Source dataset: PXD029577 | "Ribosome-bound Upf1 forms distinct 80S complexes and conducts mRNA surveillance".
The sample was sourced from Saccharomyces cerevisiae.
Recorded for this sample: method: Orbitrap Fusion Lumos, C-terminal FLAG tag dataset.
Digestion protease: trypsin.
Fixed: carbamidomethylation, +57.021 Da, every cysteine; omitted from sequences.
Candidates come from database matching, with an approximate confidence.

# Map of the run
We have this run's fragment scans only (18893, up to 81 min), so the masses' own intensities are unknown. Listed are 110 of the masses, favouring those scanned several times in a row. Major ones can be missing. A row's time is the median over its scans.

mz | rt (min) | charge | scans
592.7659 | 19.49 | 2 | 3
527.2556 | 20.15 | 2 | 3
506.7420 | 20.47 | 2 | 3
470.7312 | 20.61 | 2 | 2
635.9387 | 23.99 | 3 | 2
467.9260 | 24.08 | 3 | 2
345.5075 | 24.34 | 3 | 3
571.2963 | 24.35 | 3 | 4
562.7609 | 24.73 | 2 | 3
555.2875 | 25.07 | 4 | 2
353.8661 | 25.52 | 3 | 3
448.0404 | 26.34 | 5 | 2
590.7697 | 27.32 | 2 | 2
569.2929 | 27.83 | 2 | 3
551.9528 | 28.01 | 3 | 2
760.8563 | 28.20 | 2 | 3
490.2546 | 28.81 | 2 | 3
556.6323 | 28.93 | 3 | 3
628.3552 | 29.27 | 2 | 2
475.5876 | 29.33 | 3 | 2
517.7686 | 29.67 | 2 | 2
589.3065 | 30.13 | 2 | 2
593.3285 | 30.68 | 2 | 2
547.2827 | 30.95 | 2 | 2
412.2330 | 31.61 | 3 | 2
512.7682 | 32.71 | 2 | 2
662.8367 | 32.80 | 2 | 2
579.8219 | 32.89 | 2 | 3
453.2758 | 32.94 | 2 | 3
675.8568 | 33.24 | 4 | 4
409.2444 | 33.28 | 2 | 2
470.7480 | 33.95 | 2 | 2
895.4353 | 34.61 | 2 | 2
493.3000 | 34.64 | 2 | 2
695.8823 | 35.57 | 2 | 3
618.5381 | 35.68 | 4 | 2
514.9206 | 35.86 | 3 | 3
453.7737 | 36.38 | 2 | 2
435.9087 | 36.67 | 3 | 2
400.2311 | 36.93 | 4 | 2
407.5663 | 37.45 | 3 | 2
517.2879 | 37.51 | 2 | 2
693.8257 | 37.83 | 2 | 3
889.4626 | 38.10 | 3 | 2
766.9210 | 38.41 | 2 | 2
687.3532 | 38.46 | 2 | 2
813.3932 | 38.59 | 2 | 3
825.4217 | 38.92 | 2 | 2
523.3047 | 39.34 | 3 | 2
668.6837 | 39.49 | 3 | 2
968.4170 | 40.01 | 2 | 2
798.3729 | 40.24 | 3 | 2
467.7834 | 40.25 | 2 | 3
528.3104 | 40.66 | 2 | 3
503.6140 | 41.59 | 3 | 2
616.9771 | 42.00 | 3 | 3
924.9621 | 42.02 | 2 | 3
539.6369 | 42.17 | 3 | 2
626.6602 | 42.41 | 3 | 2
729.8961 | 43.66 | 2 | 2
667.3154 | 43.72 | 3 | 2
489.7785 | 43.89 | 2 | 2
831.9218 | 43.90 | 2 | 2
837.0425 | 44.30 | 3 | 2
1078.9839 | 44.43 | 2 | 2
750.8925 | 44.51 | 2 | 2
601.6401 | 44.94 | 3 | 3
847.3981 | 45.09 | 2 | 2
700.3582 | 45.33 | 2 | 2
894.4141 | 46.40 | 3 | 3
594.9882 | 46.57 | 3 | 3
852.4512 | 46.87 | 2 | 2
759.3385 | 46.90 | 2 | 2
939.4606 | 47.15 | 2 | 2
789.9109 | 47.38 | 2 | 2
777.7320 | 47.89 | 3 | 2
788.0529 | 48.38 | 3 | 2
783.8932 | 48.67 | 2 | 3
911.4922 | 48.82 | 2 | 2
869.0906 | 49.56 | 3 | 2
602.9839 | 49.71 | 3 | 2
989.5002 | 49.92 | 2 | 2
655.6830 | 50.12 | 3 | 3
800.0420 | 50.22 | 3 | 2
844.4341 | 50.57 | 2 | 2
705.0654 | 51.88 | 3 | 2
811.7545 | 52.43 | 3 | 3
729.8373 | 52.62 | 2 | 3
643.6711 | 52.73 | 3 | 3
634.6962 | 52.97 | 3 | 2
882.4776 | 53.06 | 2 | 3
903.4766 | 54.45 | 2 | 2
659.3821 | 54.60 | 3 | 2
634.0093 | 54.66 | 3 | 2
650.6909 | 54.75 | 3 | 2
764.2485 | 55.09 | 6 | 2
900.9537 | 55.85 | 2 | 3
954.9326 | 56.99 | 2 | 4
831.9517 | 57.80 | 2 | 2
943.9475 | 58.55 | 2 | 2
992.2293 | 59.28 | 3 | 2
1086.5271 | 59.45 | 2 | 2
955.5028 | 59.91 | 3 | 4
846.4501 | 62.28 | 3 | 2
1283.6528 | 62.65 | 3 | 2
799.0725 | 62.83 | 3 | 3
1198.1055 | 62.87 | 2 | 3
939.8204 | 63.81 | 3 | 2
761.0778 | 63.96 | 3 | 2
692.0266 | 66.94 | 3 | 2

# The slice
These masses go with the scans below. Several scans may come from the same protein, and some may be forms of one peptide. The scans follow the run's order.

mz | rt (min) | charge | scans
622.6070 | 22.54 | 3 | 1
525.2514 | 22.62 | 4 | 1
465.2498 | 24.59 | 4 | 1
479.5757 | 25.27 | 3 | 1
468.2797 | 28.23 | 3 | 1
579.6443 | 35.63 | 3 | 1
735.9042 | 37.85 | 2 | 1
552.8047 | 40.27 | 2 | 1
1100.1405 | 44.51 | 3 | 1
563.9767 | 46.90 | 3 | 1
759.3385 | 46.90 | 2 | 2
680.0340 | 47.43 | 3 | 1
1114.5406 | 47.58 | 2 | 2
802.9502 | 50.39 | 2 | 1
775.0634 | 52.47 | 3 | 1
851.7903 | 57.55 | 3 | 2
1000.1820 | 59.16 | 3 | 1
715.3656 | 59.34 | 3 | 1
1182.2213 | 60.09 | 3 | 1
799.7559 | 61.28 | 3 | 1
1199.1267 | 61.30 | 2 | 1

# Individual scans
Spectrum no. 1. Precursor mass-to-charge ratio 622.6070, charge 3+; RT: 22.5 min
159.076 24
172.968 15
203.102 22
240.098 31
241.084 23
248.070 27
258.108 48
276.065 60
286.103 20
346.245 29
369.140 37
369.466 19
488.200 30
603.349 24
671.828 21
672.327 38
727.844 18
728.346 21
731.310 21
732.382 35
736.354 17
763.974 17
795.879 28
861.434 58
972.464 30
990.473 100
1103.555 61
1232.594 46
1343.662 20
Marked peaks: y3 +KAK 346.245; y5 +QE 603.349; y6 +E 732.382; y7 +E 861.434; y8 +E 990.473; y9 +I 1103.555; y10 +E 1232.594; y13++ +TEQ 795.879; b2 +DC 276.065; y8-H2O 972.464; y11-H2O++ 671.828; y11-NH3++ 672.327; y12-H2O++ 736.354; a2 248.070; int. EQ-H2O 240.098; int. EQ 258.108; int. TEQE 488.200
Best match: DCTEQEIEEEQEKAK - 0.99
From: U3 small nucleolar RNA-associated protein 13 (UTP13, Q05946)

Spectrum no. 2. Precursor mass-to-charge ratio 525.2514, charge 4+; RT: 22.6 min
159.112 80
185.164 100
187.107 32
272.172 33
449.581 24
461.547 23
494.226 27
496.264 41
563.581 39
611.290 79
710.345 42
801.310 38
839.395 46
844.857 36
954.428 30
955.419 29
Marked peaks: y2 +PR 272.172; y4 +SH 496.264; y5 +D 611.290; y7 +EV 839.395; y8 +D 954.428; a2 185.164
Best match: LVEEM[Oxidation]REQLDEVDSHPR - 0.90
From: Nuclear protein STH1/NPS1 (STH1, P32597)

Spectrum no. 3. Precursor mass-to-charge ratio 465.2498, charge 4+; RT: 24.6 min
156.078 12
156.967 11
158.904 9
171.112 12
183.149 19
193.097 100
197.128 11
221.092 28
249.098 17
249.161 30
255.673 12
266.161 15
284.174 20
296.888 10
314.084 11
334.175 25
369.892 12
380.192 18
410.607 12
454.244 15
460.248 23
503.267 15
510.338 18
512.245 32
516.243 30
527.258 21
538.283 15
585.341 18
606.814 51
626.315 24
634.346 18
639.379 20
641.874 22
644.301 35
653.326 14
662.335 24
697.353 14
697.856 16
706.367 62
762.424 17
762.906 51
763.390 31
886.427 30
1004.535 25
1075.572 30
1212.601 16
Marked peaks: y2 +HK 284.174; y4 +NE 527.258; y5 +V 626.315; y6 +H 763.390; y8 +LQ 1004.535; y9 +A 1075.572; y9++ 538.283; y10 +H 1212.601; y10++ 606.814; y12++ +AQ 706.367; y13++ +I 762.906; b2 +IG 171.112; b3 +Y 334.175; y2-H2O 266.161; y11-NH3++ 662.335; y12-H2O++ 697.353; y12-NH3++ 697.856; int. GY-CO 193.097; int. GY 221.092
Best match: IGYIAQHALQHVNEHK - 0.99
From: [NU+] prion formation protein 1 (NEW1, Q08972)

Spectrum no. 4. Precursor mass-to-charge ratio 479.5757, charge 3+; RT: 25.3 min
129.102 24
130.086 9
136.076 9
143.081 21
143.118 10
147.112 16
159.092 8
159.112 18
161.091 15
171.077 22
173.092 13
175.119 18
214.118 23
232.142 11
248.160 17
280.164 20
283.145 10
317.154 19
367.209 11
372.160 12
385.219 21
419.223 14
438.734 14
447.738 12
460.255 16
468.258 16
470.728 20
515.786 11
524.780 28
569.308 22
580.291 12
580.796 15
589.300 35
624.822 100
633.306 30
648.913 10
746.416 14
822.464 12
Marked peaks: y1 +R 175.119; y7++ 460.255; y8++ +E 524.780; y9++ +E 589.300; y10++ +A 624.822; y9-H2O++ 580.291; b2-H2O 171.077; a2 161.091; y9-H2O++ 13C 580.796
Best match: STAEEQEAFLRR - 0.90
From: Nuclear protein STH1/NPS1 (STH1, P32597)

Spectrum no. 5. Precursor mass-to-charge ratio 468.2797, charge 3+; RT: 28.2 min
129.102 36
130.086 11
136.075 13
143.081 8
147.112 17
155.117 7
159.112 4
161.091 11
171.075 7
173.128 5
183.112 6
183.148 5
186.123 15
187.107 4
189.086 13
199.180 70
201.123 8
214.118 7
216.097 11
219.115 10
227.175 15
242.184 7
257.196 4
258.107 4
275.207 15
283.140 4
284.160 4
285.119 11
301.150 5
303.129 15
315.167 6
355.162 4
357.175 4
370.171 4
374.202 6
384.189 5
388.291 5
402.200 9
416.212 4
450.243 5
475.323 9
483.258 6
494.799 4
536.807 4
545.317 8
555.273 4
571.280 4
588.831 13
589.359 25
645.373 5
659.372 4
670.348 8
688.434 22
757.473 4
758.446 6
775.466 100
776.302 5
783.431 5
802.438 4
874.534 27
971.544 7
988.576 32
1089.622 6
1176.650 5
Marked peaks: y1 +K 147.112; y2 +K 275.207; y3 +L 388.291; y4 +S 475.323; y6 +VN 688.434; y7 +S 775.466; y8 +V 874.534; y9 +N 988.576; y10 +T 1089.622; y10++ 545.317; y11 +S 1176.650; y11++ 588.831; y12++ +L 645.373; b2 +LL 227.175; y1-H2O 129.102; y1-NH3 130.086; y2-H2O 257.196; y7-NH3 758.446; y9-NH3 971.544; y10-NH3++ 536.807; a2 199.180; int. VS-CO 159.112; int. ST-CO 161.091; int. ST-H2O 171.075; int. LS-CO 173.128; int. LS-H2O 183.112; int. NV-CO 186.123; int. VS 187.107; int. ST 189.086; int. LS 201.123; int. NV 214.118; int. TN 216.097; int. LK 242.184; int. NVS-H2O 283.140; int. STN-H2O 285.119; int. NVS 301.150; int. STN 303.129; int. TNV 315.167; int. STNV 402.200; int. LSTN 416.212
Best match: LLSTNVSVNSLKK - 0.99
From: Conserved oligomeric Golgi complex subunit 8 (COG8, Q04632)

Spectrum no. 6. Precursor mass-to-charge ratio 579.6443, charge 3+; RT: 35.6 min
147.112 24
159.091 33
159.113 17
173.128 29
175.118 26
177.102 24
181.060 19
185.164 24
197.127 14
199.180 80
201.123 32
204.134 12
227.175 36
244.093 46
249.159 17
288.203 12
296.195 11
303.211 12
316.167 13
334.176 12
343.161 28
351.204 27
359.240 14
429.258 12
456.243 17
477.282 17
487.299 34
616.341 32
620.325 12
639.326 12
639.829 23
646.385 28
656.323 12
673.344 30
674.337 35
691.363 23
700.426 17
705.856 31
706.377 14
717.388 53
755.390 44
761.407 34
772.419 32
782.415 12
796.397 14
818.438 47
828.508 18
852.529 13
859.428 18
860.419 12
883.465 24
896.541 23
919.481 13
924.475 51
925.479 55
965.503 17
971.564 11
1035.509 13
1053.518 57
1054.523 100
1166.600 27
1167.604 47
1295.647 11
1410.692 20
Marked peaks: y1 +R 175.118; y3 +LA 359.240; y4 +Q 487.299; y5 +E 616.341; y6 +T 717.388; y7 +T 818.438; y8 +F 965.503; b7 772.419; b8 +F 919.481; y14-NH3++ 796.397; b7-NH3 755.390; int. IND 343.161
Best match: KINDTSLFTTEQLAR - 0.99
From: Conserved oligomeric Golgi complex subunit 8 (COG8, Q04632)

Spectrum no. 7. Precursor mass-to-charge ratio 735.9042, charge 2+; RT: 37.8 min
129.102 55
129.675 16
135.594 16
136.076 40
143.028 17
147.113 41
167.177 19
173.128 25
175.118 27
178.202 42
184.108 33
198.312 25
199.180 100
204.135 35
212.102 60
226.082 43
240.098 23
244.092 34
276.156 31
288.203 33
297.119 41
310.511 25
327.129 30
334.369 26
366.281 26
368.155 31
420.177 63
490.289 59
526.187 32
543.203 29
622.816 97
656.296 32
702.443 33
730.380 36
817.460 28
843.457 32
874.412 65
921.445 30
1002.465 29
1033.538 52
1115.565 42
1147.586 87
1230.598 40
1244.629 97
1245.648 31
Marked peaks: y1 +K 147.113; y2 +E 276.156; y4 +TL 490.289; y6 +IV 702.443; y7 +D 817.460; y9 +DT 1033.538; y10 +N 1147.586; y11 +P 1244.629; y11++ 622.816; y1-H2O 129.102; a2 199.180; int. PND 327.129; int. PNDTD 543.203
Best match: IIPNDTDIVTLEK - 0.99
From: Large ribosomal subunit protein uL2m (RML2, P32611)

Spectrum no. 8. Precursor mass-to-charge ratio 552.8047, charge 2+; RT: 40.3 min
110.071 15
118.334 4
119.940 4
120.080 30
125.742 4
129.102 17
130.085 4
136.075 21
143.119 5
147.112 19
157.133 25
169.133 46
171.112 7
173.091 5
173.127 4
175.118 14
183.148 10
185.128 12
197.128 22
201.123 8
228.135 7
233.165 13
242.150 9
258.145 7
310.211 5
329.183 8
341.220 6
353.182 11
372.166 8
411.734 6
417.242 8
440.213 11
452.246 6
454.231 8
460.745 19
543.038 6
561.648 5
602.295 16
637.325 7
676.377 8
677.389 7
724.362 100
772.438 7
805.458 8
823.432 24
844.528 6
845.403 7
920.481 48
Marked peaks: y1 +R 175.118; y5 637.325; y6 +S 724.362; y7 +V 823.432; y8 +P 920.481; y8++ 460.745; b2 +AL 185.128; a2 157.133; int. PV-CO 169.133; int. SI-CO 173.127; int. PV 197.128; int. SI 201.123; int. LPV 310.211; immonium F 120.080
Best match: ALPVSFDSIR - 0.99
From: THO complex subunit HPR1 (HPR1, P17629)

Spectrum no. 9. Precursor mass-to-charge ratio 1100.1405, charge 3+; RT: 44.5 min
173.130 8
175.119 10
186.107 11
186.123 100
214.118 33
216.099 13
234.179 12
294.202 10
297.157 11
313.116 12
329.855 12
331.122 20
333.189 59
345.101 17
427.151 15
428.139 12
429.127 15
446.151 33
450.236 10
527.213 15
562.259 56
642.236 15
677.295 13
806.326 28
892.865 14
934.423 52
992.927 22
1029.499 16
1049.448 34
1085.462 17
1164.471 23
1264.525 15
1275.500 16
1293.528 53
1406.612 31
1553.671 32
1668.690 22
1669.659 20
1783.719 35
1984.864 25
Marked peaks: y1 +R 175.119; y3 +TG 333.189; y5 +ND 562.259; y6 +D 677.295; y7 +E 806.326; y8 +K 934.423; y9 +D 1049.448; y10 +D 1164.471; y11 +E 1293.528; y12 +L 1406.612; y13 +F 1553.671; y14 +D 1668.690; y15 +D 1783.719; y19++ 1085.462; b2 +NV 214.118; y4-NH3++ 216.099; y11-H2O 1275.500; b3-H2O 297.157; b5-NH3 527.213; b6-NH3 642.236; a2 186.123; int. TND-H2O 313.116; int. TND 331.122; int. NDD 345.101; int. TNDD 446.151
Best match: NVTNDDINNESVSIDDFLEDDKEDNDTGR - 0.99
From: Conserved oligomeric Golgi complex subunit 8 (COG8, Q04632)

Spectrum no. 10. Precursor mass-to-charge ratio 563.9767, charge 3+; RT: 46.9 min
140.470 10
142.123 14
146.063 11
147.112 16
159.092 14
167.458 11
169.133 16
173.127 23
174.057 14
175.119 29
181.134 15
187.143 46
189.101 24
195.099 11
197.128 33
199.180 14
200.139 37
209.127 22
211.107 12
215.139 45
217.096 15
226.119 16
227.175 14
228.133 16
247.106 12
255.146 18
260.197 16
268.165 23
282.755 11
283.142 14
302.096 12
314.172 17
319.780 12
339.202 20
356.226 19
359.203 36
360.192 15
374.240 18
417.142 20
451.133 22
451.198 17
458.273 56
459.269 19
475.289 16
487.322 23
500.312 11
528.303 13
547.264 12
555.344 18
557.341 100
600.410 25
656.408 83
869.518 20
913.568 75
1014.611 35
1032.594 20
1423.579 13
Marked peaks: y1 +R 175.119; y3 +SP 359.203; y4 +V 458.273; y5 +V 557.341; y6 +V 656.408; y8 +NV 869.518; b2 +NL 228.133; y2-NH3 255.146; b2-NH3 211.107; a2 200.139
Best match: NLDTTLYNVVVVSPR - 0.99
From: External NADH-ubiquinone oxidoreductase 1, mitochondrial (NDE1, P40215)

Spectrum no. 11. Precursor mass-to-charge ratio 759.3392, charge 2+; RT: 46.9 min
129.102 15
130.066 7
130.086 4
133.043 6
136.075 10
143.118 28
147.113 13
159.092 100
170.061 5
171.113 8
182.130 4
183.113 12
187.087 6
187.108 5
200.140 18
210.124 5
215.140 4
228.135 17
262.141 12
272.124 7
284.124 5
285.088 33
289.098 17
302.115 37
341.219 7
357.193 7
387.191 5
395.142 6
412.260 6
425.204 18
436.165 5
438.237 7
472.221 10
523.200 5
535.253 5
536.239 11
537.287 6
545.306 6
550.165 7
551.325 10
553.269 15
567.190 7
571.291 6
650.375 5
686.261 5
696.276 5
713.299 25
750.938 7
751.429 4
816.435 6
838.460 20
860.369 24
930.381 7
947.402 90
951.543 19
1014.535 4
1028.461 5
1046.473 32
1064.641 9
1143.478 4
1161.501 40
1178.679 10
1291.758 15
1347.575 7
Marked peaks: y1 +K 147.113; y2 +D 262.141; y3 +Y 425.204; y4 +Q 553.269; y5 +C 713.299; y6 +F 860.369; y7 +S 947.402; y8 +V 1046.473; y9 +D 1161.501; y10 +W 1347.575; b2 +GL 171.113; b3 +W 357.193; b4 +D 472.221; b5 +V 571.291; y1-H2O 129.102; y1-NH3 130.086; y4-H2O 535.253; y4-NH3 536.239; y5-NH3 696.276; y7-NH3 930.381; y8-H2O 1028.461; y9-H2O 1143.478; a2 143.118; int. VS 187.108; int. CQ 289.098; int. WD 302.115; int. SFC 395.142; int. FCQ 436.165; int. SFCQ 523.200; int. CQYD 567.190; immonium C(cam) 133.043; immonium Y 136.075; immonium W 159.092
Best match: GLWDVSFCQYDK - 0.99
From: U3 small nucleolar RNA-associated protein 13 (UTP13, Q05946)

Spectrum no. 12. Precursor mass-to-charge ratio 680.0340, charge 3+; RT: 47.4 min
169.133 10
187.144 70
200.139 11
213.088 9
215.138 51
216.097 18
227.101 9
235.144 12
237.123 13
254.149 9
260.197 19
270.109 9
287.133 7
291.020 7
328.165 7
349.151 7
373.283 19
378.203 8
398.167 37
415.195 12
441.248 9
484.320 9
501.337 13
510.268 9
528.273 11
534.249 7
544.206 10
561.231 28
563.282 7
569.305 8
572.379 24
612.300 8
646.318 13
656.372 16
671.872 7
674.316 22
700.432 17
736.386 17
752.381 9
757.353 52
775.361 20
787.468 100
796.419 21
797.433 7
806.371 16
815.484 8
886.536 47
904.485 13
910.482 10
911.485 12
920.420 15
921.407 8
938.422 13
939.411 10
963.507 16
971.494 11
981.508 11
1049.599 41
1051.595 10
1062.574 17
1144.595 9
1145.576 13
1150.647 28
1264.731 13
Marked peaks: y2 +LK 260.197; y3 +L 373.283; y3++ 187.144; y4 +Q 501.337; y5 +A 572.379; y6 +Q 700.432; y7 +S 787.468; y8 +V 886.536; y9 +Y 1049.599; y10 +T 1150.647; b2 +LT 215.138; b6 612.300; b7 +Y 775.361; y4-NH3 484.320; y14-H2O++ 797.433; b7-H2O 757.353; b9-H2O 971.494; int. PD 213.088; int. SQ 216.097; int. PDG 270.109; int. SQA 287.133; int. GQY 349.151; int. YLT 378.203; int. PDGQ 398.167; int. SQAQ 415.195; int. QAQL 441.248; int. PDGQY 561.231; int. PDGQYL 674.316
Best match: LTPDGQYLTYVSQAQLLK - 0.99
From: U3 small nucleolar RNA-associated protein 13 (UTP13, Q05946)

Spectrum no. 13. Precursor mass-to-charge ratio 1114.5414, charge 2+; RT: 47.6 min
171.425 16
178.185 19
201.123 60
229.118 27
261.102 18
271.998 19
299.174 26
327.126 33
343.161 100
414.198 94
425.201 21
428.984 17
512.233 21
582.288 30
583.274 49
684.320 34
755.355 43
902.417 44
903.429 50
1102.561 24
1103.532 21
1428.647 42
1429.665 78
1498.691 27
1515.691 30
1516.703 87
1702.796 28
Marked peaks: y3 +YDK 425.201; y4 +S 512.233; y5 +A 583.274; y6 +T 684.320; y7 +A 755.355; y8 +F 902.417; y13 1428.647; y14 +S 1515.691; b2 +DI 229.118; b3 +N 343.161; b4 +A 414.198; a2 201.123
Best match: DINALSVSPNDSIFATASYDK - 0.99
From: U3 small nucleolar RNA-associated protein 13 (UTP13, Q05946)

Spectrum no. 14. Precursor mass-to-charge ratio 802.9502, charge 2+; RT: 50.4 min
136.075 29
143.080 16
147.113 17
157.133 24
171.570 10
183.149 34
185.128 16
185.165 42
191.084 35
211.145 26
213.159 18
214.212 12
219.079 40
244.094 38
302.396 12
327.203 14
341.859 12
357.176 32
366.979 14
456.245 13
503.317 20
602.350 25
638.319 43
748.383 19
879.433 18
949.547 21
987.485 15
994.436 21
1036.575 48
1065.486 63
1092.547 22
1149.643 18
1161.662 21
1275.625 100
Marked peaks: y1 +K 147.113; y5 503.317; y9 949.547; y10 +S 1036.575; y11 +I 1149.643; b2 +VL 213.159; b3 +N 327.203; b4 +E 456.245; a2 185.165; int. LNE 357.176
Best match: VLNEISTTMLSGLVK - 0.99
From: Conserved oligomeric Golgi complex subunit 8 (COG8, Q04632)

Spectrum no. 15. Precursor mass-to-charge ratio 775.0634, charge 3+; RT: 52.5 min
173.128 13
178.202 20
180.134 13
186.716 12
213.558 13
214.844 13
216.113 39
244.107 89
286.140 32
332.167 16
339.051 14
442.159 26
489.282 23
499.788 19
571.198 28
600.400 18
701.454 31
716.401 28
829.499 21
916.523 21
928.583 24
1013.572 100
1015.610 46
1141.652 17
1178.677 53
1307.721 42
Marked peaks: y5 489.282; y7 +NL 716.401; y8 +L 829.499; y9 +S 916.523; y10 +P 1013.572; b3 +GLD 286.140; int. PDND 442.159; int. PDNDE 571.198
Best match: GLDIIEVPDNDEPSLNLLSGGR - 0.90
From: U3 small nucleolar RNA-associated protein 13 (UTP13, Q05946)

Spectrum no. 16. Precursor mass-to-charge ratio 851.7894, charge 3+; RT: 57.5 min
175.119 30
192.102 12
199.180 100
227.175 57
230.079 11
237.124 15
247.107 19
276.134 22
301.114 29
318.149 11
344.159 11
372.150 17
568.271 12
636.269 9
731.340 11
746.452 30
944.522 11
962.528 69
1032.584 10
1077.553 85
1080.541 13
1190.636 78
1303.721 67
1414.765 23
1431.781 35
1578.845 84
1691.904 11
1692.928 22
Marked peaks: y1 +R 175.119; y7 746.452; y9 +SE 962.528; y10 +D 1077.553; y11 +I 1190.636; y12 +L 1303.721; y13 +Q 1431.781; y14 +F 1578.845; b2 +II 227.175; y9-H2O 944.522; y13-NH3 1414.765; a2 199.180; int. GGD 230.079; int. FQ 276.134; int. AGGD 301.114
Best match: IIYTAGGDAIFQLIDSESGSVLKR - 0.90
From: U3 small nucleolar RNA-associated protein 13 (UTP13, Q05946)

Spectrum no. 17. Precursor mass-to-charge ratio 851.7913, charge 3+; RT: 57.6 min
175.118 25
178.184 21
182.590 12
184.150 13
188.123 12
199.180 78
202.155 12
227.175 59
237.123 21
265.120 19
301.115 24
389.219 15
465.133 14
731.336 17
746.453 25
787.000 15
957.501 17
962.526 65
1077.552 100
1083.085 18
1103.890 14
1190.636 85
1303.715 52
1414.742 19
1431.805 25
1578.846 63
Same precursor as scan 16 and at about the same time. Recurring here: scan 16's b2, y1, y7, y9, y10, y11, y12 and y14.
Marked peaks: y1 +R 175.118; y7 746.453; y9 +SE 962.526; y10 +D 1077.552; y11 +I 1190.636; y12 +L 1303.715; y14 +FQ 1578.846; b2 +II 227.175; y13-NH3 1414.742; b10-H2O 957.501; a2 199.180; int. YT-CO 237.123; int. YT 265.120; int. AGGD 301.115; int. IFQ 389.219
Best match: IIYTAGGDAIFQLIDSESGSVLKR - 0.90
From: U3 small nucleolar RNA-associated protein 13 (UTP13, Q05946)

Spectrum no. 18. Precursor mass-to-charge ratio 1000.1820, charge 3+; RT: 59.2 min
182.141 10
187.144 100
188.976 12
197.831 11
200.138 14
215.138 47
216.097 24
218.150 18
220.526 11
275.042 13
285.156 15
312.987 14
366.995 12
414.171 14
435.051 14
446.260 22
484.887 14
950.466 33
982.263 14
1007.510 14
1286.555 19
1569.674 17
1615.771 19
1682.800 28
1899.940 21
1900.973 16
Marked peaks: y2 +AK 218.150; y4 +DI 446.260; y14 1615.771; y17 +GNI 1899.940; y17++ 950.466; b2 +TL 215.138; y2-H2O 200.138; a2 187.144; int. NT 216.097; int. IGN 285.156
Best match: TLLDNTSQIIGNILENDDRAQLDDIAK - 0.60; something unlisted - 0.40
From: Conserved oligomeric Golgi complex subunit 8 (COG8, Q04632), if the peptide is right

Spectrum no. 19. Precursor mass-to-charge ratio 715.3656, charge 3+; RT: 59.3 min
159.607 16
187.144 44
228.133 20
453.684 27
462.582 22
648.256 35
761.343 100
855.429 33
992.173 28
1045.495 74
Marked peaks: y5 648.256; y6 +L 761.343; y9 +GNI 1045.495; b8-H2O 855.429; a2 187.144; int. NI 228.133
Best match: TLLDNTSQIIGNILENDDR - 0.60; something unlisted - 0.40
From: Conserved oligomeric Golgi complex subunit 8 (COG8, Q04632), if the peptide is right

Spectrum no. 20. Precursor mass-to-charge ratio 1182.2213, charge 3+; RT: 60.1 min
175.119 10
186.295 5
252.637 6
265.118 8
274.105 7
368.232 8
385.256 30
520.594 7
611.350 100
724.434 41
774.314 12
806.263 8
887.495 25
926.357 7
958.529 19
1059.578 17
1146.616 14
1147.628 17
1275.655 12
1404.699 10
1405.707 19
Marked peaks: y1 +R 175.119; y3 +PI 385.256; y5 +PE 611.350; y6 +I 724.434; y7 +Y 887.495; y8 +A 958.529; y9 +T 1059.578; y10 +S 1146.616; y11 +E 1275.655; y12 +E 1404.699; b7 774.314; y3-NH3 368.232; int. TY 265.118; int. SAD 274.105; y10 13C 1147.628
Best match: LSADEEELGTDAAQIGEFTYEESTAYIPEPIR - 0.90
From: Ammonium transporter MEP2 (MEP2, P41948)

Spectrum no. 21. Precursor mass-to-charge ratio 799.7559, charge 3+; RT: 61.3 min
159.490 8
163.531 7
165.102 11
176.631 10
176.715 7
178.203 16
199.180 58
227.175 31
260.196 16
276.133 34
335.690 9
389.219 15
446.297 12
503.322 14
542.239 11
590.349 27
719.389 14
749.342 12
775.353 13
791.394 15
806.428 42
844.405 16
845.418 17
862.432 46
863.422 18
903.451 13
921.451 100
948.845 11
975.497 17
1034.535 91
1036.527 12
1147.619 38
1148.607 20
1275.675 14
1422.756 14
Compared with scan 16, the neutral mass is about 156.10 Da lighter. The peaks in common include that scan's b2. Moved by the same mass: scan 16's y7 to 590.349 (y6 here), y9 to 806.428 (y8 here), y10 to 921.451 (y9 here), y11 to 1034.535 (y10 here), y12 to 1147.619 (y11 here).
Marked peaks: y2 +LK 260.196; y4 +SV 446.297; y5 +G 503.322; y6 +S 590.349; y7 +E 719.389; y8 +S 806.428; y9 +D 921.451; y10 +I 1034.535; y11 +L 1147.619; y12 +Q 1275.675; y13 +F 1422.756; b2 +II 227.175; b8 791.394; b9 +A 862.432; y9-H2O 903.451; a2 199.180; int. FQ 276.133; int. IFQ 389.219
Best match: IIYTAGGDAIFQLIDSESGSVLK - 0.99
From: U3 small nucleolar RNA-associated protein 13 (UTP13, Q05946)

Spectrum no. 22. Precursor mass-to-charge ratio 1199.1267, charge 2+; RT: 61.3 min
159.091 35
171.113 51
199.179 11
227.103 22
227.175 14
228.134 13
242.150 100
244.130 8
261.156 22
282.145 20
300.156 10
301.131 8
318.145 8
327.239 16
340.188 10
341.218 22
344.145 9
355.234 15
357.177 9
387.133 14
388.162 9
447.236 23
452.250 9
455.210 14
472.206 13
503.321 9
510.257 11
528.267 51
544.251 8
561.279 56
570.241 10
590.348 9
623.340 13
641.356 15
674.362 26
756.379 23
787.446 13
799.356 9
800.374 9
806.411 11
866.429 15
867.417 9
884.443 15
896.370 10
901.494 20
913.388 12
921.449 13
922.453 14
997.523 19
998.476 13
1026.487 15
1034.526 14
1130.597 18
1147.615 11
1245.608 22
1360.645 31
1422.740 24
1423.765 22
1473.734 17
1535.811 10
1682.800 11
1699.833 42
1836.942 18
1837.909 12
The same neutral mass as scan 21, at another charge and at about the same time. Recurring here: that scan's b2, y5, y6, y8, y9, y10, y11 and y13.
Marked peaks: y5 503.321; y6 +S 590.348; y8 +SE 806.411; y9 +D 921.449; y10 +I 1034.526; y11 +L 1147.615; y13 +FQ 1422.740; y14 +I 1535.811; b2 +II 227.175; y11-NH3 1130.597; a2 199.179; y9 13C 922.453
Best match: IIYTAGGDAIFQLIDSESGSVLK - 0.90
From: U3 small nucleolar RNA-associated protein 13 (UTP13, Q05946)
Probably mixed in: GIAIPTTIDIDQISGGWCPEIDDTQNLLNWNK (3+, m/z 1199.92): b2 171.113; b3 242.150; y2 261.156; b4 355.234; y3 447.236; y4 561.279; y5 674.362; y6 787.446; y10 1245.608; y11 1360.645; y12 1473.734

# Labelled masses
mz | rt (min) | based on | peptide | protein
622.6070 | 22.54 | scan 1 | DCTEQEIEEEQEKAK | UTP13
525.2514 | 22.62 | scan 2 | LVEEM[Oxidation]REQLDEVDSHPR | STH1
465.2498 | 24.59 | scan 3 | IGYIAQHALQHVNEHK | NEW1
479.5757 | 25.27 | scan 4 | STAEEQEAFLRR | STH1
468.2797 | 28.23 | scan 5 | LLSTNVSVNSLKK | COG8
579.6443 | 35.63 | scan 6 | KINDTSLFTTEQLAR | COG8
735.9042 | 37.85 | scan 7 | IIPNDTDIVTLEK | RML2
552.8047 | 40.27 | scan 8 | ALPVSFDSIR | HPR1
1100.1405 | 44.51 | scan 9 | NVTNDDINNESVSIDDFLEDDKEDNDTGR | COG8
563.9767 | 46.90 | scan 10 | NLDTTLYNVVVVSPR | NDE1
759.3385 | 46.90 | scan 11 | GLWDVSFCQYDK | UTP13
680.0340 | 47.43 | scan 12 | LTPDGQYLTYVSQAQLLK | UTP13
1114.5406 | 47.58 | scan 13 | DINALSVSPNDSIFATASYDK | UTP13
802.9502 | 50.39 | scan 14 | VLNEISTTMLSGLVK | COG8
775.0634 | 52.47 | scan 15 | GLDIIEVPDNDEPSLNLLSGGR | UTP13
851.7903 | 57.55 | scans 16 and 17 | IIYTAGGDAIFQLIDSESGSVLKR | UTP13
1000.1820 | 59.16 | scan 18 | TLLDNTSQIIGNILENDDRAQLDDIAK (uncertain) | COG8, if the peptide is right
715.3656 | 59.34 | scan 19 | TLLDNTSQIIGNILENDDR (uncertain) | COG8, if the peptide is right
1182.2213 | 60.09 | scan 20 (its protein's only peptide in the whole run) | LSADEEELGTDAAQIGEFTYEESTAYIPEPIR | MEP2 (rests on one peptide)
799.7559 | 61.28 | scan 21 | IIYTAGGDAIFQLIDSESGSVLK | UTP13
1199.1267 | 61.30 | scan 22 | IIYTAGGDAIFQLIDSESGSVLK | UTP13

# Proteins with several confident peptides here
- Scans 1, 11, 12, 13, 15, 16, 17, 21 and 22: 7 peptides of U3 small nucleolar RNA-associated protein 13 (UTP13, Q05946). These scans cover residues 69-86, 195-216, 257-280, 493-513, 535-546 and 646-660 of its 817 residues.
- Scans 2 and 4: 2 peptides of Nuclear protein STH1/NPS1 (STH1, P32597). These scans cover residues 949-960 and 1258-1274 of its 1359 residues.
- Scans 5, 6, 9 and 14: 4 peptides of Conserved oligomeric Golgi complex subunit 8 (COG8, Q04632). These scans cover residues 115-143, 246-273 and 578-592 of its 607 residues. Scans 18 and 19 may belong here too.